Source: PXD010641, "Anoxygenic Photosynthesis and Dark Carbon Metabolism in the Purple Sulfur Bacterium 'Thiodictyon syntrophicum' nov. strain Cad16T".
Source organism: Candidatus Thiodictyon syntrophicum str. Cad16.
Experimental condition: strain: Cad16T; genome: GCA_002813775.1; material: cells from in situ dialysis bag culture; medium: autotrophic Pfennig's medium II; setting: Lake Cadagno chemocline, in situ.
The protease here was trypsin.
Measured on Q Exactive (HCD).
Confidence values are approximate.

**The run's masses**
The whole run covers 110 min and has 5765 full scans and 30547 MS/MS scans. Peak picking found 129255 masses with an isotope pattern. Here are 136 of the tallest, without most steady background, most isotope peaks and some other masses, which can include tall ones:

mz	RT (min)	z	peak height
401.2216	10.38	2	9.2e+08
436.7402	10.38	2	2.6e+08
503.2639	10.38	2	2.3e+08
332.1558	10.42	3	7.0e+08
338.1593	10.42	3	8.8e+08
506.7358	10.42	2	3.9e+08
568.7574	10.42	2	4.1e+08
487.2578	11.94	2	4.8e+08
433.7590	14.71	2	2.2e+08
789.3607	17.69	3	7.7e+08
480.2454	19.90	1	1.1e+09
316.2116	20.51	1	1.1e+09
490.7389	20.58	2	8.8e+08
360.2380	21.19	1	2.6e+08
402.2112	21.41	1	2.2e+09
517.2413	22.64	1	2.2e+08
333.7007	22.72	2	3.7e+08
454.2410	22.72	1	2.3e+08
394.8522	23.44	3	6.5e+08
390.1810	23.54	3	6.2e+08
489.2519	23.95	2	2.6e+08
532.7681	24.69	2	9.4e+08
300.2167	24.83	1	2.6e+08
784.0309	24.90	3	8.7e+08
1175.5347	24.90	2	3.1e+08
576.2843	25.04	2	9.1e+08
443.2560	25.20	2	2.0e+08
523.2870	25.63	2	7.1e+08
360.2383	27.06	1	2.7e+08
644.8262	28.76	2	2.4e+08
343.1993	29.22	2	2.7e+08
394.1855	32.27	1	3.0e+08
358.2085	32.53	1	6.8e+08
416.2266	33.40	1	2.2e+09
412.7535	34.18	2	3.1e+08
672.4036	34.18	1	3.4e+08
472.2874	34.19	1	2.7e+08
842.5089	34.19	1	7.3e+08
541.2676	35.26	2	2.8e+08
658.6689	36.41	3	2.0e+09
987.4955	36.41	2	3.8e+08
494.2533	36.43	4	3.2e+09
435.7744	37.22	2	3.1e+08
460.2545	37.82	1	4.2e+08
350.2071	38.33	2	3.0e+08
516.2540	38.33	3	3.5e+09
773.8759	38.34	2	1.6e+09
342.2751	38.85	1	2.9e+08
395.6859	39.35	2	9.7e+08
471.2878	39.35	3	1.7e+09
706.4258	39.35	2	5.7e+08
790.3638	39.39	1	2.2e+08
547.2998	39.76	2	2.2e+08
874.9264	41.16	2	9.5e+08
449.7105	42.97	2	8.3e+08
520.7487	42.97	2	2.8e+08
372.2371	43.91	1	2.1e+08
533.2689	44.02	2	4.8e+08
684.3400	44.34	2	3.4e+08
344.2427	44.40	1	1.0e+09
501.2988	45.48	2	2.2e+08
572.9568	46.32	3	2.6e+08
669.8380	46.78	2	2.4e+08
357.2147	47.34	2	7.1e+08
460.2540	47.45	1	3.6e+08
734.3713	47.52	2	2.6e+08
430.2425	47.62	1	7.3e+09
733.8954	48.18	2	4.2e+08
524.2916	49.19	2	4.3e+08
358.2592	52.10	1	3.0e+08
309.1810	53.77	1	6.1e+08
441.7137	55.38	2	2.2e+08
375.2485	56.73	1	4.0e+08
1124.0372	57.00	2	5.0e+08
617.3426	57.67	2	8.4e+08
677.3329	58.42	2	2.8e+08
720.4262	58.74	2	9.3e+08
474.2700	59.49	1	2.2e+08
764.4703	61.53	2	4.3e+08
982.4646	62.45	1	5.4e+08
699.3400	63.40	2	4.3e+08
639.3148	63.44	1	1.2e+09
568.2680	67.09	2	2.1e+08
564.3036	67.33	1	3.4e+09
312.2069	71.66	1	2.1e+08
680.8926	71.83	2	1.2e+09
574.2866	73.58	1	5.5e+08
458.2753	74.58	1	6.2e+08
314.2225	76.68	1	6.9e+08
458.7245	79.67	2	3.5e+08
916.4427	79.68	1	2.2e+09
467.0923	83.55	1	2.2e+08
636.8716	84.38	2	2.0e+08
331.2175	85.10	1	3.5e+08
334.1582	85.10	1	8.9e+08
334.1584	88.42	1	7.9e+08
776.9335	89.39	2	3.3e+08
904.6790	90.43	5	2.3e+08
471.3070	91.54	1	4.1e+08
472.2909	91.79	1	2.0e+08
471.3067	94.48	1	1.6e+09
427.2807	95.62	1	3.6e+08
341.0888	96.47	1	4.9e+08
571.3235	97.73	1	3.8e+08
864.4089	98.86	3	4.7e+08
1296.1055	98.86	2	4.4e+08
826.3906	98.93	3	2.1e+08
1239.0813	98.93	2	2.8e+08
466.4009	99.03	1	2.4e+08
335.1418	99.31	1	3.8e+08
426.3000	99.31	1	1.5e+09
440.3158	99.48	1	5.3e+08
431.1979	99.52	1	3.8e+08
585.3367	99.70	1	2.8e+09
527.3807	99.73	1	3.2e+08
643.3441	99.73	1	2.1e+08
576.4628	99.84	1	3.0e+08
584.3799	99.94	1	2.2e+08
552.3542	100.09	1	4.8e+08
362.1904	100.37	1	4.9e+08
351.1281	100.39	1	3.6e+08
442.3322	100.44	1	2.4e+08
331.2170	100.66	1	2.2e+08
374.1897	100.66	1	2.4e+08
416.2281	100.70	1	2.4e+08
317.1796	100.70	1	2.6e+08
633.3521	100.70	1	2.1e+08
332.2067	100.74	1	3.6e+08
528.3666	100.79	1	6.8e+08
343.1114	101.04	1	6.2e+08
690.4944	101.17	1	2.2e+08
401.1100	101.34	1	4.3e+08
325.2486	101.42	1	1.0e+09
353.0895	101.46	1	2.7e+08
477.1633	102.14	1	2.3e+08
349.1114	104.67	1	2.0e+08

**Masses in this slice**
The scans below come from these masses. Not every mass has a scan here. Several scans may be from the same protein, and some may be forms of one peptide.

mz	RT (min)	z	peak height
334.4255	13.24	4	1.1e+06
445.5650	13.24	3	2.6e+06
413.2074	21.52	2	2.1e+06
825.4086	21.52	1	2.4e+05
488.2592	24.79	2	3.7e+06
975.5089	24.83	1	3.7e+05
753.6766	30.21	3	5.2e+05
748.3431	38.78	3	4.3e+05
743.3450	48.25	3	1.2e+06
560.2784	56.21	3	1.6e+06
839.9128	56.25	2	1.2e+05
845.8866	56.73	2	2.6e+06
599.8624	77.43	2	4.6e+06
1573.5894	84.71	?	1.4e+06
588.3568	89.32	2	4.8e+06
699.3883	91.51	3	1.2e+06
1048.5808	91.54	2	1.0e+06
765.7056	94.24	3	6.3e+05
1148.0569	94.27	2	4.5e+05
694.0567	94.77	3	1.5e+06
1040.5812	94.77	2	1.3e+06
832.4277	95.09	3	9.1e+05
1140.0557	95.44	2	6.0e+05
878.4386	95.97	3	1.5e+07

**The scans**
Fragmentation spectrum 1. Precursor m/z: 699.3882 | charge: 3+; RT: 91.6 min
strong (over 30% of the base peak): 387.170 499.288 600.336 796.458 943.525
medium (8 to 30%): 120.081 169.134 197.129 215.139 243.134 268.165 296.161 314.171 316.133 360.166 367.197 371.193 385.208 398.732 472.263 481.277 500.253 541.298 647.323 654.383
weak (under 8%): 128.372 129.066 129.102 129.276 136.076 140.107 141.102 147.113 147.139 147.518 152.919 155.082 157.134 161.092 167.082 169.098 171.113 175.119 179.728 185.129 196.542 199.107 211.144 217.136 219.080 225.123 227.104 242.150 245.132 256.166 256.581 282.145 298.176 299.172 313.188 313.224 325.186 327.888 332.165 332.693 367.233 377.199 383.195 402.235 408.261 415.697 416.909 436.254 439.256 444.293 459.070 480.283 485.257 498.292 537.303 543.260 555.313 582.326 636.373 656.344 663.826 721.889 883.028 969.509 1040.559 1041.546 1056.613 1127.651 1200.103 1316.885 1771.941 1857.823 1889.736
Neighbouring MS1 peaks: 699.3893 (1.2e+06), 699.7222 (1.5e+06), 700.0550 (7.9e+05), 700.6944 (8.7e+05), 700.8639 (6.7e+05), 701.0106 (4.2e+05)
Fragment assignments:
* 120.081 = imm. F
* 129.102 = y1-H2O
* 141.102 = int(PA-CO)
* 147.113 = y1
* 157.134 = int(IA-CO)
* 169.098 = int(PA)
* 169.134 = int(VP-CO)
* 171.113 = int(LG)
* 185.129 = int(IA)
* 197.129 = int(VP)
* 199.107 = int(TP)
* 215.139 = a2
* 219.080 = int(AM[Oxidation])
* 225.123 = b2-H2O
* 242.150 = int(ALG)
* 243.134 = b2
* 256.166 = int(IAA)
* 268.165 = int(VPA)
* 282.145 = int(PPS)
* 296.161 = b3-H2O
* 298.176 = int(PVT)
* 313.188 = int(AALG)
* 314.171 = b3
* 316.133 = int(PAM[Oxidation])
* 325.186 = int(GVPA)
* 332.165 = int(M[Oxidation]AL)
* 367.197 = b4-H2O
* 367.233 = int(LGVP)
* 383.195 = int(TPPS)
* 385.208 = b4
* 387.170 = int(PAM[Oxidation]A)
* 398.732 = y8++
* 402.235 = y4
* 472.263 = y9++
* 480.283 = b5-H2O
* 481.277 = y5-H2O
* 498.292 = b5
* 499.288 = y5
* 500.253 = int(PAM[Oxidation]AL)
* 537.303 = b6-H2O
* 555.313 = b6
* 582.326 = y6-H2O
* 600.336 = y6
* 636.373 = b7-H2O
* 647.323 = int(PAM[Oxidation]ALF)
* 654.383 = b7
* 721.889 = y14++
* 796.458 = y8
* 943.525 = y9
* 969.509 = b10
* 1056.613 = y10
* 1127.651 = y11
Candidate: EIAALGVPAM[Oxidation]ALFPVTPPSAK
Confidence in the match: secure
Protein: Delta-aminolevulinic acid dehydratase (THSYN_25610, A0A2K8UEM3, Candidatus Thiodictyon)

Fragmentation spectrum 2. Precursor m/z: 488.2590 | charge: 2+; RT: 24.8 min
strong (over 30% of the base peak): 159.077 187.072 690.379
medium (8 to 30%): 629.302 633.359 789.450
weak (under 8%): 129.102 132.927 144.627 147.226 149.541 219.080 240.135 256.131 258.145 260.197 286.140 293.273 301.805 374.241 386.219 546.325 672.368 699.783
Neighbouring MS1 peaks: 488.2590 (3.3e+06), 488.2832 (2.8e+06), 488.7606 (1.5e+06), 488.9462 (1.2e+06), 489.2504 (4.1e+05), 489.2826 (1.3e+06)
Fragment assignments:
* 129.102 = y1-H2O
* 159.077 = a2
* 187.072 = b2
* 258.145 = a3
* 260.197 = y2
* 286.140 = b3
* 374.241 = y3
* 386.219 = y8-H2O++
* 546.325 = y5
* 633.359 = y6
* 672.368 = y7-H2O
* 690.379 = y7
* 789.450 = y8
Candidate: DAVGSATNLK
Confidence in the match: secure
Protein: Delta-aminolevulinic acid dehydratase (THSYN_25610, A0A2K8UEM3, Candidatus Thiodictyon)

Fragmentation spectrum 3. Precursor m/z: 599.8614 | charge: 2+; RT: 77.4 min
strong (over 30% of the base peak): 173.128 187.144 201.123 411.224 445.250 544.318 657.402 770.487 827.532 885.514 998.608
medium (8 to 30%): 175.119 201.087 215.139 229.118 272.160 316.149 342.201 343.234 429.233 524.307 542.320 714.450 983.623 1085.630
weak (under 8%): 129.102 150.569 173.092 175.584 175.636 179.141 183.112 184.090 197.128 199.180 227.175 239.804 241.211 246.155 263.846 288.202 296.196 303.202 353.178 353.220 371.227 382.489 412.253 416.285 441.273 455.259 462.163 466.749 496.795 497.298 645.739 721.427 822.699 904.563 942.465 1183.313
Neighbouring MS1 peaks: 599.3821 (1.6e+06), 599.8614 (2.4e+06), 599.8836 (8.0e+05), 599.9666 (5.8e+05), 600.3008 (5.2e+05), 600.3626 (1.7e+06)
Fragment assignments:
* 173.128 = a2
* 175.119 = y1
* 183.112 = b2-H2O
* 199.180 = int(LL-CO)
* 201.123 = b2
* 227.175 = int(LL)
* 229.118 = int(ID)
* 246.155 = y2
* 296.196 = b3-H2O
* 316.149 = int(SID)
* 342.201 = int(IDL)
* 411.224 = b4-H2O
* 412.253 = int(LVAQ)
* 429.233 = b4
* 441.273 = int(DLLV)
* 445.250 = y4
* 524.307 = b5-H2O
* 542.320 = b5
* 544.318 = y5
* 657.402 = y6
* 770.487 = y7
* 885.514 = y8
* 1085.630 = y10
Candidate: LSIDLLVAQAR
Confidence in the match: secure
Protein: Delta-aminolevulinic acid dehydratase (THSYN_25610, A0A2K8UEM3, Candidatus Thiodictyon)
Probably mixed in: TLGVIGLGAIGVK/2 at m/z 599.38, with b2 215.139, b3 272.160, y3 303.202, b4 371.227, y4 416.285, y8 714.450, y9 827.532, y11 983.623

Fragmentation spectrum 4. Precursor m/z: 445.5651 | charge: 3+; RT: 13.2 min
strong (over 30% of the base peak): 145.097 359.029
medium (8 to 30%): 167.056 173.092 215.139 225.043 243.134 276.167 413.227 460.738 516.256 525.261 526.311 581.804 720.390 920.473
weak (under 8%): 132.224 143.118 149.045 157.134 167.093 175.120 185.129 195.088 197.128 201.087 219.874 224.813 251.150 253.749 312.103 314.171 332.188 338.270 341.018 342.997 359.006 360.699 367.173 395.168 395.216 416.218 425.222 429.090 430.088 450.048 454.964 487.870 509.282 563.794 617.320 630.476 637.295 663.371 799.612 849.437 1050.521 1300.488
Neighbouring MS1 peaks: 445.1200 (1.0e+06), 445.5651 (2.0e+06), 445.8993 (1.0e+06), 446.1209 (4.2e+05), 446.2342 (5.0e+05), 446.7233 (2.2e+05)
Fragment assignments:
* 145.097 = a2
* 157.134 = int(AL-CO)
* 167.093 = int(GH-CO)
* 173.092 = b2
* 175.120 = y1
* 185.129 = int(AL)
* 195.088 = int(GH)
* 201.087 = int(EA)
* 215.139 = int(LE-CO)
* 243.134 = int(LE)
* 251.150 = int(HI)
* 276.167 = y2
* 314.171 = int(ALE)
* 332.188 = y5++
* 360.699 = y6++
* 395.168 = int(AEGH)
* 395.216 = y3-H2O
* 413.227 = y3
* 416.218 = y7-H2O++
* 425.222 = y7++
* 460.738 = y8++
* 509.282 = y4-NH3
* 516.256 = y9-H2O++
* 525.261 = y9++
* 526.311 = y4
* 581.804 = y10++
* 617.320 = y11++
* 663.371 = y5
* 720.390 = y6
* 849.437 = y7
* 920.473 = y8
Candidate: TALEAEGHIHTR
Confidence in the match: secure
Protein: Delta-aminolevulinic acid dehydratase (THSYN_25610, A0A2K8UEM3, Candidatus Thiodictyon)

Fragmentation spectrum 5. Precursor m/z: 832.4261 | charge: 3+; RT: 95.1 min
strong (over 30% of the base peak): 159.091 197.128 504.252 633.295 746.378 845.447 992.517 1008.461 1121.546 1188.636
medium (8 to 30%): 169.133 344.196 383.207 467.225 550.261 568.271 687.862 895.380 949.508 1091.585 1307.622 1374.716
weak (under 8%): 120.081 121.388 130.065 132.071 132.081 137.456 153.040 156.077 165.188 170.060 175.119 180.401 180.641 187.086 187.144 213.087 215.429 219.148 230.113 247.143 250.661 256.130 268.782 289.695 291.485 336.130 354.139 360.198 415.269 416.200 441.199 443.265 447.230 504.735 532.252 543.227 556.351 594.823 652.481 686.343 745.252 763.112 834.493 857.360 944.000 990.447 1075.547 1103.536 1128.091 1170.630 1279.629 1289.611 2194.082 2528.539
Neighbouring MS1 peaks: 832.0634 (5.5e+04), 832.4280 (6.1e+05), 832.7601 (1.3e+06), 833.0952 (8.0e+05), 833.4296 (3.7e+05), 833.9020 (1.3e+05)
Fragment assignments:
* 120.081 = imm. F
* 159.091 = imm. W
* 169.133 = int(PV-CO)
* 175.119 = y1
* 197.128 = int(PV)
* 213.087 = int(PD)
* 219.148 = int(VF-CO)
* 247.143 = int(VF)
* 336.130 = b3-H2O
* 344.196 = int(PVF)
* 354.139 = b3
* 360.198 = y3
* 383.207 = int(WPV)
* 441.199 = int(PDDL)
* 443.265 = int(PVFV)
* 447.230 = y4
* 467.225 = b4
* 504.252 = y5
* 504.735 = b9++
* 550.261 = b5-H2O
* 556.351 = int(PVFVL)
* 568.271 = b5
* 594.823 = y11++
* 633.295 = y6
* 687.862 = y12++
* 746.378 = y7
* 845.447 = y8
* 895.380 = b8
* 990.447 = b9-H2O
* 992.517 = y9
* 1008.461 = b9
* 1091.585 = y10
* 1103.536 = b10-H2O
* 1121.546 = b10
* 1170.630 = y11-H2O
* 1188.636 = y11
* 1279.629 = a11
* 1289.611 = b11-H2O
* 1307.622 = b11
* 1374.716 = y12
Candidate: ESHLTPDDLIWPVFVLEGSGQR
Confidence in the match: secure
Protein: Delta-aminolevulinic acid dehydratase (THSYN_25610, A0A2K8UEM3, Candidatus Thiodictyon)

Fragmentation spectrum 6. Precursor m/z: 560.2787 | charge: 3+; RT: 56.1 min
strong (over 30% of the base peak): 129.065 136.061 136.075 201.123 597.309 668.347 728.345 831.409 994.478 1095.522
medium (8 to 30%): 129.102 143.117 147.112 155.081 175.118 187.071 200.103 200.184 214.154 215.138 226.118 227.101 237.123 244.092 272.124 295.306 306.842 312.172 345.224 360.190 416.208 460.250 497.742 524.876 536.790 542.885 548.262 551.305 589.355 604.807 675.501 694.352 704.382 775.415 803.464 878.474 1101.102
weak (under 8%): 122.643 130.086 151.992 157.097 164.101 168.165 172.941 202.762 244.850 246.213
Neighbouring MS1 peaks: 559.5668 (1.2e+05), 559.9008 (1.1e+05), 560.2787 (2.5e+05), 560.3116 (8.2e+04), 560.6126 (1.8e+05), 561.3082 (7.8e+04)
Fragment assignments:
* 129.065 = b2
* 129.102 = int(GV-CO)
* 136.075 = imm. Y
* 157.097 = int(GV)
* 175.118 = y1
* 187.071 = int(AD)
* 200.103 = b3
* 215.138 = int(LT)
* 244.092 = int(GAD)
* 272.124 = int(DGV)
* 345.224 = y3
* 416.208 = y7++
* 460.250 = y4
* 497.742 = y8++
* 548.262 = y9++
* 597.309 = y5
* 604.807 = y10++
* 668.347 = y6
* 831.409 = y7
* 994.478 = y8
* 1095.522 = y9
Candidate: AGADGVLTYYAHDVAR
Confidence in the match: secure
Protein: Delta-aminolevulinic acid dehydratase (THSYN_25610, A0A2K8UEM3, Candidatus Thiodictyon)

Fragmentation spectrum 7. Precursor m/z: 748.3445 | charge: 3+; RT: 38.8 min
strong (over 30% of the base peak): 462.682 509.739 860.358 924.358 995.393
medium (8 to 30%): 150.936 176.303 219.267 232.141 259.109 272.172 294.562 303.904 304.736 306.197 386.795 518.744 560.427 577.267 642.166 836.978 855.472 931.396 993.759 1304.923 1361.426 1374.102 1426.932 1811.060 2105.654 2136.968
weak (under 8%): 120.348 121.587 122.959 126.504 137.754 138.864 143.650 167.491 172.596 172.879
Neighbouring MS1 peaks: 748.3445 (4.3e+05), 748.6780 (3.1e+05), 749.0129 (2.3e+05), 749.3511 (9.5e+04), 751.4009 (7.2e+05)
Fragment assignments:
* 232.141 = y2
* 462.682 = y8++
* 509.739 = b11-H2O++
* 518.744 = b11++
* 577.267 = b6-NH3
* 860.358 = y8-CH4SO
* 924.358 = y8
* 931.396 = y9-CH4SO
* 995.393 = y9
Candidate: QAVSHAQAGADIVAPSDM[Oxidation]MDGR
Confidence in the match: outside chance
Also possible: QAVSHAQAGADIVAPSDMM[Oxidation]DGR [outside chance]
The site of the modification is ambiguous.
Protein: Delta-aminolevulinic acid dehydratase (THSYN_25610, A0A2K8UEM3, Candidatus Thiodictyon), if the peptide is right

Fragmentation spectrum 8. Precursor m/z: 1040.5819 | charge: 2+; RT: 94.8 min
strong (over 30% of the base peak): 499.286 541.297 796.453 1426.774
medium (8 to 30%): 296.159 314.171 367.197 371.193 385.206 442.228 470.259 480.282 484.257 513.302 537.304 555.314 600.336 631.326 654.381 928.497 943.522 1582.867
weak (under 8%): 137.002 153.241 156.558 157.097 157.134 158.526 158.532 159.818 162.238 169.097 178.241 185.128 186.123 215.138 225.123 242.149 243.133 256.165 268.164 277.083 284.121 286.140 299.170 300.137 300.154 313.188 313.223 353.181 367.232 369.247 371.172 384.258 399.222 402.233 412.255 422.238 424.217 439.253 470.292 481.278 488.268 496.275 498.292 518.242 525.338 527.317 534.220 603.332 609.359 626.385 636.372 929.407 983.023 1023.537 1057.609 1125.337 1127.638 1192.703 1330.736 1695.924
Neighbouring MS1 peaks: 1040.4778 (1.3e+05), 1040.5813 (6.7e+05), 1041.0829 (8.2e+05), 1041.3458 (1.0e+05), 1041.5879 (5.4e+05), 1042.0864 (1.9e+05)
Against scan 1, the neutral mass is about 15.99 Da lighter. Shared peaks include that scan's b6, b7, y4, y5, y6, y8, y9 and y11.
Fragment assignments:
* 157.097 = int(GV)
* 157.134 = int(IA-CO)
* 169.097 = int(PA)
* 185.128 = int(IA)
* 215.138 = a2
* 225.123 = b2-H2O
* 242.149 = int(ALG)
* 243.133 = b2
* 256.165 = int(IAA)
* 268.164 = int(VPA)
* 296.159 = b3-H2O
* 300.137 = int(PAM)
* 313.188 = int(AALG)
* 314.171 = b3
* 353.181 = int(PPSA)
* 367.197 = b4-H2O
* 367.232 = int(LGVP)
* 369.247 = int(IAAL)
* 371.172 = int(PAMA)
* 385.206 = b4
* 402.233 = y4
* 470.292 = a5
* 480.282 = b5-H2O
* 481.278 = y5-H2O
* 484.257 = int(PAMAL)
* 498.292 = b5
* 499.286 = y5
* 527.317 = a6
* 537.304 = b6-H2O
* 555.314 = b6
* 600.336 = y6
* 626.385 = a7
* 631.326 = int(PAMALF)
* 636.372 = b7-H2O
* 654.381 = b7
* 796.453 = y8
* 943.522 = y9
* 1127.638 = y11
* 1426.774 = y14
* 1582.867 = y16
Candidate: EIAALGVPAMALFPVTPPSAK
Confidence in the match: secure
Protein: Delta-aminolevulinic acid dehydratase (THSYN_25610, A0A2K8UEM3, Candidatus Thiodictyon)

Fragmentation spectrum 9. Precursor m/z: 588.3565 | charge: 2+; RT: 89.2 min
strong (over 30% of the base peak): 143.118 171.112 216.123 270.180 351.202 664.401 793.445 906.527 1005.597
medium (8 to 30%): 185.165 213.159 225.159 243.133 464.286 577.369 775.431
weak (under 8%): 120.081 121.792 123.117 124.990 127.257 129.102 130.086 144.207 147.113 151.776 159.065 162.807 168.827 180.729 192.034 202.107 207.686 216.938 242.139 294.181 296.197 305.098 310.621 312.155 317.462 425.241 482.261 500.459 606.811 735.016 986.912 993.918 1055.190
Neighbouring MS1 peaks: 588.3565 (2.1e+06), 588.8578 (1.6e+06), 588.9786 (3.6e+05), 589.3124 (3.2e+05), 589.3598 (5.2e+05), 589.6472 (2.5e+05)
Fragment assignments:
* 120.081 = imm. F
* 129.102 = y1-H2O
* 130.086 = y1-NH3
* 143.118 = a2
* 147.113 = y1
* 171.112 = b2
* 185.165 = int(VL-CO)
* 213.159 = int(VL)
* 243.133 = int(LE)
* 270.180 = b3
* 294.181 = y2
* 351.202 = y3
* 464.286 = y4
* 577.369 = y5
* 664.401 = y6
* 775.431 = y7-H2O
* 793.445 = y7
* 906.527 = y8
* 1005.597 = y9
Candidate: AVVLESLLGFK
Confidence in the match: secure
Protein: Delta-aminolevulinic acid dehydratase (THSYN_25610, A0A2K8UEM3, Candidatus Thiodictyon)

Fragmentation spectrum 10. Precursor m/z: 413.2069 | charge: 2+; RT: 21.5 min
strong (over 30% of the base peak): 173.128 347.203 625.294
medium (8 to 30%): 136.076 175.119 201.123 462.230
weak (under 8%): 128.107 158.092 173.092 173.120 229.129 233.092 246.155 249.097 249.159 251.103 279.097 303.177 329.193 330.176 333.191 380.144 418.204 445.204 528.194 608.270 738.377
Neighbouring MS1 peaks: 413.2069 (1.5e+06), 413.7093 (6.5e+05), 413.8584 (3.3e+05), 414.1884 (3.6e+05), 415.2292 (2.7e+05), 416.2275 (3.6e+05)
Fragment assignments:
* 136.076 = imm. Y
* 158.092 = y1-NH3
* 173.092 = int(TA)
* 173.128 = a2
* 175.119 = y1
* 201.123 = b2
* 229.129 = y2-NH3
* 246.155 = y2
* 251.103 = int(YD-CO)
* 279.097 = int(YD)
* 329.193 = y3-H2O
* 330.176 = y3-NH3
* 347.203 = y3
* 380.144 = int(YDT)
* 445.204 = y4-NH3
* 462.230 = y4
* 608.270 = y5-NH3
* 625.294 = y5
* 738.377 = y6
Candidate: SLYDTAR
Confidence in the match: probable
Protein: Delta-aminolevulinic acid dehydratase (THSYN_25610, A0A2K8UEM3, Candidatus Thiodictyon)

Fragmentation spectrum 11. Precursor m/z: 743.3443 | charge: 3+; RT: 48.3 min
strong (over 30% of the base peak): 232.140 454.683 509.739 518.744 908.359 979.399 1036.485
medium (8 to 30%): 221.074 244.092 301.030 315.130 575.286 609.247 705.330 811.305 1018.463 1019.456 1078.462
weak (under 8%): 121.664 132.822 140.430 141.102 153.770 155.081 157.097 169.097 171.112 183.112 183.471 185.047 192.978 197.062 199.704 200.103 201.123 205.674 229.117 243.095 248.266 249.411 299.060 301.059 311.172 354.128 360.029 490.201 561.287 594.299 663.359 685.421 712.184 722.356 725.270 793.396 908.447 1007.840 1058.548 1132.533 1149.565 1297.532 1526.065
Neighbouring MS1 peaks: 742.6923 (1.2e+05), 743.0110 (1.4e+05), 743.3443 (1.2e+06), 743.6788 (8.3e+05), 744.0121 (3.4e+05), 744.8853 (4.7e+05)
Fragment assignments:
* 141.102 = int(AP-CO)
* 169.097 = int(AP)
* 171.112 = int(AV)
* 200.103 = b2
* 201.123 = int(DI-CO)
* 229.117 = int(DI)
* 232.140 = y2
* 244.092 = int(GAD)
* 315.130 = int(AGAD)
* 354.128 = y6-NH3++
* 454.683 = y8++
* 490.201 = y9++
* 509.739 = b11-H2O++
* 518.744 = b11++
* 575.286 = b12++
* 594.299 = b6
* 609.247 = y5
* 705.330 = b7-NH3
* 722.356 = b7
* 793.396 = b8
* 811.305 = y7
* 908.359 = y8
* 979.399 = y9
* 1018.463 = b11-H2O
* 1019.456 = b11-NH3
* 1036.485 = b11
* 1078.462 = y10
* 1132.533 = b12-NH3
* 1149.565 = b12
Candidate: QAVSHAQAGADIVAPSDMMDGR at M+1
Confidence in the match: secure
Protein: Delta-aminolevulinic acid dehydratase (THSYN_25610, A0A2K8UEM3, Candidatus Thiodictyon)

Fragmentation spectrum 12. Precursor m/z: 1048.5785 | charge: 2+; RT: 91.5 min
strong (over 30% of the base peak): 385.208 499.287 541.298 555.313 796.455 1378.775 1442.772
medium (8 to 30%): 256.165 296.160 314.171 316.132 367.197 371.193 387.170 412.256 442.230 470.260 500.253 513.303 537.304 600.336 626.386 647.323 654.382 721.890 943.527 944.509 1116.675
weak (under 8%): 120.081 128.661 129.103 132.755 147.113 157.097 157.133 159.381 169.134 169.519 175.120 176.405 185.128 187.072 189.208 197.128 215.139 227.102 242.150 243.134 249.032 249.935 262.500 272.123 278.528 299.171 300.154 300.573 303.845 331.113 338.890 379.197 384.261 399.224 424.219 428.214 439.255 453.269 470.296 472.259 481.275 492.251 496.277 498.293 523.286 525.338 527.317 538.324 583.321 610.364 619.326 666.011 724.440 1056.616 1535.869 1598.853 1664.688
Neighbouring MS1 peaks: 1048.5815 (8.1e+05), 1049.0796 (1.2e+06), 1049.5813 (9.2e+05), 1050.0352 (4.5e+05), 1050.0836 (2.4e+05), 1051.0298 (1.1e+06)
The same neutral mass as scan 1, in a different charge state and at about the same time. Shared peaks include that scan's b7, y1, y5, y6, y8, y9, y10 and y14++.
Fragment assignments:
* 120.081 = imm. F
* 129.103 = y1-H2O
* 147.113 = y1
* 157.097 = int(GV)
* 157.133 = int(IA-CO)
* 169.134 = int(VP-CO)
* 185.128 = int(IA)
* 197.128 = int(VP)
* 215.139 = a2
* 242.150 = int(ALG)
* 243.134 = b2
* 256.165 = int(IAA)
* 296.160 = b3-H2O
* 314.171 = b3
* 316.132 = int(PAM[Oxidation])
* 367.197 = b4-H2O
* 385.208 = b4
* 387.170 = int(PAM[Oxidation]A)
* 470.296 = a5
* 481.275 = y5-H2O
* 498.293 = b5
* 499.287 = y5
* 500.253 = int(PAM[Oxidation]AL)
* 527.317 = a6
* 537.304 = b6-H2O
* 555.313 = b6
* 600.336 = y6
* 626.386 = a7
* 647.323 = int(PAM[Oxidation]ALF)
* 654.382 = b7
* 721.890 = y14++
* 796.455 = y8
* 943.527 = y9
* 1056.616 = y10
* 1378.775 = y14-CH4SO
* 1442.772 = y14
* 1598.853 = y16
Candidate: EIAALGVPAM[Oxidation]ALFPVTPPSAK
Confidence in the match: secure
Protein: Delta-aminolevulinic acid dehydratase (THSYN_25610, A0A2K8UEM3, Candidatus Thiodictyon)

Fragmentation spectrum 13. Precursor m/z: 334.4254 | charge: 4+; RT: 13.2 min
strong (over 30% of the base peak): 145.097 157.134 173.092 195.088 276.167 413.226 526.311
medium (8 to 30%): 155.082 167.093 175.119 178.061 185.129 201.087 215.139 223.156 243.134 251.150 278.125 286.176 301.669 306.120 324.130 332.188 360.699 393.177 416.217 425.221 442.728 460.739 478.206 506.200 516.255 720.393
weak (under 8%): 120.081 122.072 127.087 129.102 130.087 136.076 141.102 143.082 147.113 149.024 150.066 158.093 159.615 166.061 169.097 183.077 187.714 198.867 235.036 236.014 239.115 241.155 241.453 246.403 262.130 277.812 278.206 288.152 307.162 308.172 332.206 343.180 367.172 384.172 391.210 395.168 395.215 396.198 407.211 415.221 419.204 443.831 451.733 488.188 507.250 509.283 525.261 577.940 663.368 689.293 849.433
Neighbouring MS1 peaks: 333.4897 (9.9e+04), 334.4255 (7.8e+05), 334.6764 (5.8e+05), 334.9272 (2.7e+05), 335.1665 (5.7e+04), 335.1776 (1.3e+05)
Same neutral mass as scan 4, at another charge and at about the same time. The peaks in common include scan 4's y5, y5++, y6, y6++, y7, y7++, y8++ and y9++.
Fragment assignments:
* 145.097 = a2
* 155.082 = b2-H2O
* 157.134 = int(AL-CO)
* 158.093 = y1-NH3
* 167.093 = int(GH-CO)
* 173.092 = b2
* 175.119 = y1
* 183.077 = int(EA-H2O)
* 185.129 = int(AL)
* 195.088 = int(GH)
* 201.087 = int(EA)
* 215.139 = int(LE-CO)
* 223.156 = int(HI-CO)
* 239.115 = int(HT)
* 243.134 = int(LE)
* 251.150 = int(HI)
* 276.167 = y2
* 286.176 = b3
* 306.120 = int(EGH-H2O)
* 308.172 = int(GHI)
* 324.130 = int(EGH)
* 332.188 = y5++
* 360.699 = y6++
* 395.168 = int(AEGH)
* 395.215 = y3-H2O
* 396.198 = y3-NH3
* 413.226 = y3
* 415.221 = b4
* 416.217 = y7-H2O++
* 425.221 = y7++
* 451.733 = y8-H2O++
* 460.739 = y8++
* 509.283 = y4-NH3
* 516.255 = y9-H2O++
* 525.261 = y9++
* 526.311 = y4
* 663.368 = y5
* 720.393 = y6
* 849.433 = y7
Candidate: TALEAEGHIHTR
Confidence in the match: secure
Protein: Delta-aminolevulinic acid dehydratase (THSYN_25610, A0A2K8UEM3, Candidatus Thiodictyon)

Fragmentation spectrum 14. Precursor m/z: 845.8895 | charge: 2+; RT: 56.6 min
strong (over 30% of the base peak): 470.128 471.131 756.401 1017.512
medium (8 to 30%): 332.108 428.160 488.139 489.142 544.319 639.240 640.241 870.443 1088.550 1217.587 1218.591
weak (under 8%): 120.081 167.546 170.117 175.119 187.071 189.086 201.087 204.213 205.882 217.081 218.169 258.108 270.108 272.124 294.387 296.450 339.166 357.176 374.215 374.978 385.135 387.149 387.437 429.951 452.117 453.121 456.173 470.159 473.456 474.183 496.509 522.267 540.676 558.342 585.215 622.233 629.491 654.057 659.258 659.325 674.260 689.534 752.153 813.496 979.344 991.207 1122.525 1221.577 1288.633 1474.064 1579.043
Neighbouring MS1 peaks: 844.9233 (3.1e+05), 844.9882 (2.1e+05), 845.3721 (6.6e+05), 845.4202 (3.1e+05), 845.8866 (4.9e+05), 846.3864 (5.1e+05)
Fragment assignments:
* 120.081 = imm. F
* 175.119 = y1
* 189.086 = a2
* 217.081 = b2
* 258.108 = int(DAA)
* 270.108 = int(PDG)
* 272.124 = int(AAE)
* 332.108 = b3
* 357.176 = int(DGLA)
* 374.215 = y3
* 385.135 = b4-H2O
* 387.149 = int(EDAA)
* 456.173 = b5-H2O
* 474.183 = b5
* 544.319 = y5
* 585.215 = b6-H2O
* 674.260 = b7
* 756.401 = y7
* 870.443 = y8
* 1017.512 = y9
* 1088.550 = y10
* 1217.587 = y11
* 1218.591 = y11 M+1
* 1288.633 = y12
Candidate: SEDAAEAFNPDGLAQR
Confidence in the match: secure
Protein: Delta-aminolevulinic acid dehydratase (THSYN_25610, A0A2K8UEM3, Candidatus Thiodictyon)

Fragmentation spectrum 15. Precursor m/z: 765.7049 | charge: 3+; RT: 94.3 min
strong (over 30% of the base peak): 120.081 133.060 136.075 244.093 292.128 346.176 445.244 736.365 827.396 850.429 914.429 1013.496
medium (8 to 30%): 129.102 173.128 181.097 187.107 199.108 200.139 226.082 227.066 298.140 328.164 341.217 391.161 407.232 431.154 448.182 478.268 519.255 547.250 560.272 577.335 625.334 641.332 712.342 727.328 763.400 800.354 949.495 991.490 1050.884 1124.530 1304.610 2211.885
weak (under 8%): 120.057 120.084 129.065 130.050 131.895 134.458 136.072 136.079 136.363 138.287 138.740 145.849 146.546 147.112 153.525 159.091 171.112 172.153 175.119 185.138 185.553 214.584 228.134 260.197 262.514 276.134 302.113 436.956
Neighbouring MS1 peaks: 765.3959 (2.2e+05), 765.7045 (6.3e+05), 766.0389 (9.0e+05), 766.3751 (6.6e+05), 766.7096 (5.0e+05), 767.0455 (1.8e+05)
Fragment assignments:
* 120.081 = imm. F
* 129.102 = y1-H2O
* 136.075 = imm. Y
* 147.112 = y1
* 171.112 = int(PT-CO)
* 181.097 = int(PT-H2O)
* 187.107 = int(VS)
* 199.108 = int(PT)
* 200.139 = int(QV-CO)
* 226.082 = b2-H2O
* 227.066 = b2-NH3
* 228.134 = int(QV)
* 244.093 = b2
* 260.197 = y2
* 276.134 = int(QF)
* 292.128 = int(YQ)
* 328.164 = int(PTF-H2O)
* 346.176 = int(PTF)
* 391.161 = b3
* 407.232 = y3
* 431.154 = b4-NH3
* 445.244 = int(VPTF)
* 448.182 = b4
* 478.268 = y4
* 519.255 = a5
* 547.250 = b5
* 577.335 = y5-CH4SO
* 641.332 = y5
* 736.365 = int(PTFVYQ)
* 763.400 = y7-CH4SO
* 827.396 = y7
* 850.429 = y8-CH4SO
* 914.429 = y8
* 949.495 = y9-CH4SO
* 991.490 = b9
* 1013.496 = y9
* 1124.530 = y10-NH3
* 1304.610 = y11
Candidate: DQFGVPTFVYQVSGEYAM[Oxidation]LK
Confidence in the match: secure
Protein: Delta-aminolevulinic acid dehydratase (THSYN_25610, A0A2K8UEM3, Candidatus Thiodictyon)

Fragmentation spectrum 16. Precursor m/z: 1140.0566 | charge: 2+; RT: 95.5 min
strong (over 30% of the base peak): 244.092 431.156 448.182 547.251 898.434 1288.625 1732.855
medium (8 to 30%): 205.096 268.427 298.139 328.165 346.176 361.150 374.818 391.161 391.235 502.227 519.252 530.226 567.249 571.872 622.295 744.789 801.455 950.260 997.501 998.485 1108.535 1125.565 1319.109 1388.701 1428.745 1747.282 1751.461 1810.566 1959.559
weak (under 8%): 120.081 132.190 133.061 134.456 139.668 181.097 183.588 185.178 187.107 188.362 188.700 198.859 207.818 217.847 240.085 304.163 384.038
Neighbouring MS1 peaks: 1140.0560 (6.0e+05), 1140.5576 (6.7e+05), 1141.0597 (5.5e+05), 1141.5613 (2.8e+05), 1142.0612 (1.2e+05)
Relative to scan 15, this peptide measures about 15.99 Da lighter. The peaks in common include scan 15's b2, b3, b4 and b5. Moved by the same mass: that scan's y3 to 391.235, y8 to 898.434, y9 to 997.501, y11 to 1288.625.
Fragment assignments:
* 120.081 = imm. F
* 187.107 = int(VS)
* 205.096 = int(FG)
* 244.092 = b2
* 304.163 = int(FGV)
* 328.165 = int(PTF-H2O)
* 346.176 = int(PTF)
* 391.161 = b3
* 391.235 = y3
* 431.156 = b4-NH3
* 448.182 = b4
* 530.226 = b5-NH3
* 547.251 = b5
* 898.434 = y8
* 997.501 = y9
* 1108.535 = y10-NH3
* 1125.565 = y10
* 1288.625 = y11
* 1732.855 = y15
Candidate: DQFGVPTFVYQVSGEYAMLK
Confidence in the match: probable
Protein: Delta-aminolevulinic acid dehydratase (THSYN_25610, A0A2K8UEM3, Candidatus Thiodictyon)

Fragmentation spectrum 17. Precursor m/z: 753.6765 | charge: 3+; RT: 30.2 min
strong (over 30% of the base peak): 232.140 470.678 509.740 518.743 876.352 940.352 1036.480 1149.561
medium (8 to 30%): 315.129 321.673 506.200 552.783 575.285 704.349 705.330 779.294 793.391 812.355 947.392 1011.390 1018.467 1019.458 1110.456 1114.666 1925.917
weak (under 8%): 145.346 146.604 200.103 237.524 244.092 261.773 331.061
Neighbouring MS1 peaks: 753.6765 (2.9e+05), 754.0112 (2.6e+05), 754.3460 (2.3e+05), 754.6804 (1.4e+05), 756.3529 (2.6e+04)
Fragment assignments:
* 200.103 = b2
* 232.140 = y2
* 244.092 = int(GAD)
* 315.129 = int(AGAD)
* 470.678 = y8++
* 506.200 = y9++
* 509.740 = b11-H2O++
* 518.743 = b11++
* 575.285 = b12++
* 704.349 = b7-H2O
* 705.330 = b7-NH3
* 779.294 = y7-CH4SO
* 793.391 = b8
* 876.352 = y8-CH4SO
* 940.352 = y8
* 947.392 = y9-CH4SO
* 1011.390 = y9
* 1018.467 = b11-H2O
* 1019.458 = b11-NH3
* 1036.480 = b11
* 1110.456 = y10
* 1149.561 = b12
Candidate: QAVSHAQAGADIVAPSDM[Oxidation]M[Oxidation]DGR
Confidence in the match: probable
Protein: Delta-aminolevulinic acid dehydratase (THSYN_25610, A0A2K8UEM3, Candidatus Thiodictyon)

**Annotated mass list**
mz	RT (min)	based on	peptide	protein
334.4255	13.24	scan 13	TALEAEGHIHTR	Delta-aminolevulinic acid dehydratase (A0A2K8UEM3)
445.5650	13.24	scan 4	TALEAEGHIHTR	Delta-aminolevulinic acid dehydratase (A0A2K8UEM3)
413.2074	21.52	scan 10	SLYDTAR	Delta-aminolevulinic acid dehydratase (A0A2K8UEM3)
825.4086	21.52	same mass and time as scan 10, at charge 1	SLYDTAR	Delta-aminolevulinic acid dehydratase (A0A2K8UEM3)
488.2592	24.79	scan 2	DAVGSATNLK	Delta-aminolevulinic acid dehydratase (A0A2K8UEM3)
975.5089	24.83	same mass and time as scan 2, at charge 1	DAVGSATNLK	Delta-aminolevulinic acid dehydratase (A0A2K8UEM3)
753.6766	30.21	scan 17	QAVSHAQAGADIVAPSDM[Oxidation]M[Oxidation]DGR	Delta-aminolevulinic acid dehydratase (A0A2K8UEM3)
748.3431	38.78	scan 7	QAVSHAQAGADIVAPSDM[Oxidation]MDGR (only a guess)	Delta-aminolevulinic acid dehydratase (A0A2K8UEM3), if the peptide is right
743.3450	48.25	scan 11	QAVSHAQAGADIVAPSDMMDGR at M+1	Delta-aminolevulinic acid dehydratase (A0A2K8UEM3)
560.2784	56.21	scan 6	AGADGVLTYYAHDVAR	Delta-aminolevulinic acid dehydratase (A0A2K8UEM3)
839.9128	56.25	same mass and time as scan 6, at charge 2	AGADGVLTYYAHDVAR	Delta-aminolevulinic acid dehydratase (A0A2K8UEM3)
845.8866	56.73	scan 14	SEDAAEAFNPDGLAQR	Delta-aminolevulinic acid dehydratase (A0A2K8UEM3)
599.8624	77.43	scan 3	LSIDLLVAQAR	Delta-aminolevulinic acid dehydratase (A0A2K8UEM3)
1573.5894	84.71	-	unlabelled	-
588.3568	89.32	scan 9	AVVLESLLGFK	Delta-aminolevulinic acid dehydratase (A0A2K8UEM3)
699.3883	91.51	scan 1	EIAALGVPAM[Oxidation]ALFPVTPPSAK	Delta-aminolevulinic acid dehydratase (A0A2K8UEM3)
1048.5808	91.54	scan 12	EIAALGVPAM[Oxidation]ALFPVTPPSAK	Delta-aminolevulinic acid dehydratase (A0A2K8UEM3)
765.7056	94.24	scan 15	DQFGVPTFVYQVSGEYAM[Oxidation]LK	Delta-aminolevulinic acid dehydratase (A0A2K8UEM3)
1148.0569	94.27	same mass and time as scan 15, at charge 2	DQFGVPTFVYQVSGEYAM[Oxidation]LK	Delta-aminolevulinic acid dehydratase (A0A2K8UEM3)
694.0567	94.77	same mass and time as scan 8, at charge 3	EIAALGVPAMALFPVTPPSAK	Delta-aminolevulinic acid dehydratase (A0A2K8UEM3)
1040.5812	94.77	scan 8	EIAALGVPAMALFPVTPPSAK	Delta-aminolevulinic acid dehydratase (A0A2K8UEM3)
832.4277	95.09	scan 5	ESHLTPDDLIWPVFVLEGSGQR	Delta-aminolevulinic acid dehydratase (A0A2K8UEM3)
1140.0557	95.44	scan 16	DQFGVPTFVYQVSGEYAMLK	Delta-aminolevulinic acid dehydratase (A0A2K8UEM3)
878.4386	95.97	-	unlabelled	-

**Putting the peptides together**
- Scans 1, 2, 3, 4, 5, 6, 8, 9, 10, 11, 12, 13, 14, 15, 16 and 17: 11 peptides of Delta-aminolevulinic acid dehydratase (THSYN_25610, A0A2K8UEM3, Candidatus Thiodictyon). These scans cover residues 2-8, 31-52, 64-111, 161-182, 188-199, 217-226, 275-294, 306-316 and 318-333 of its 337 residues. Scan 7 may belong here too.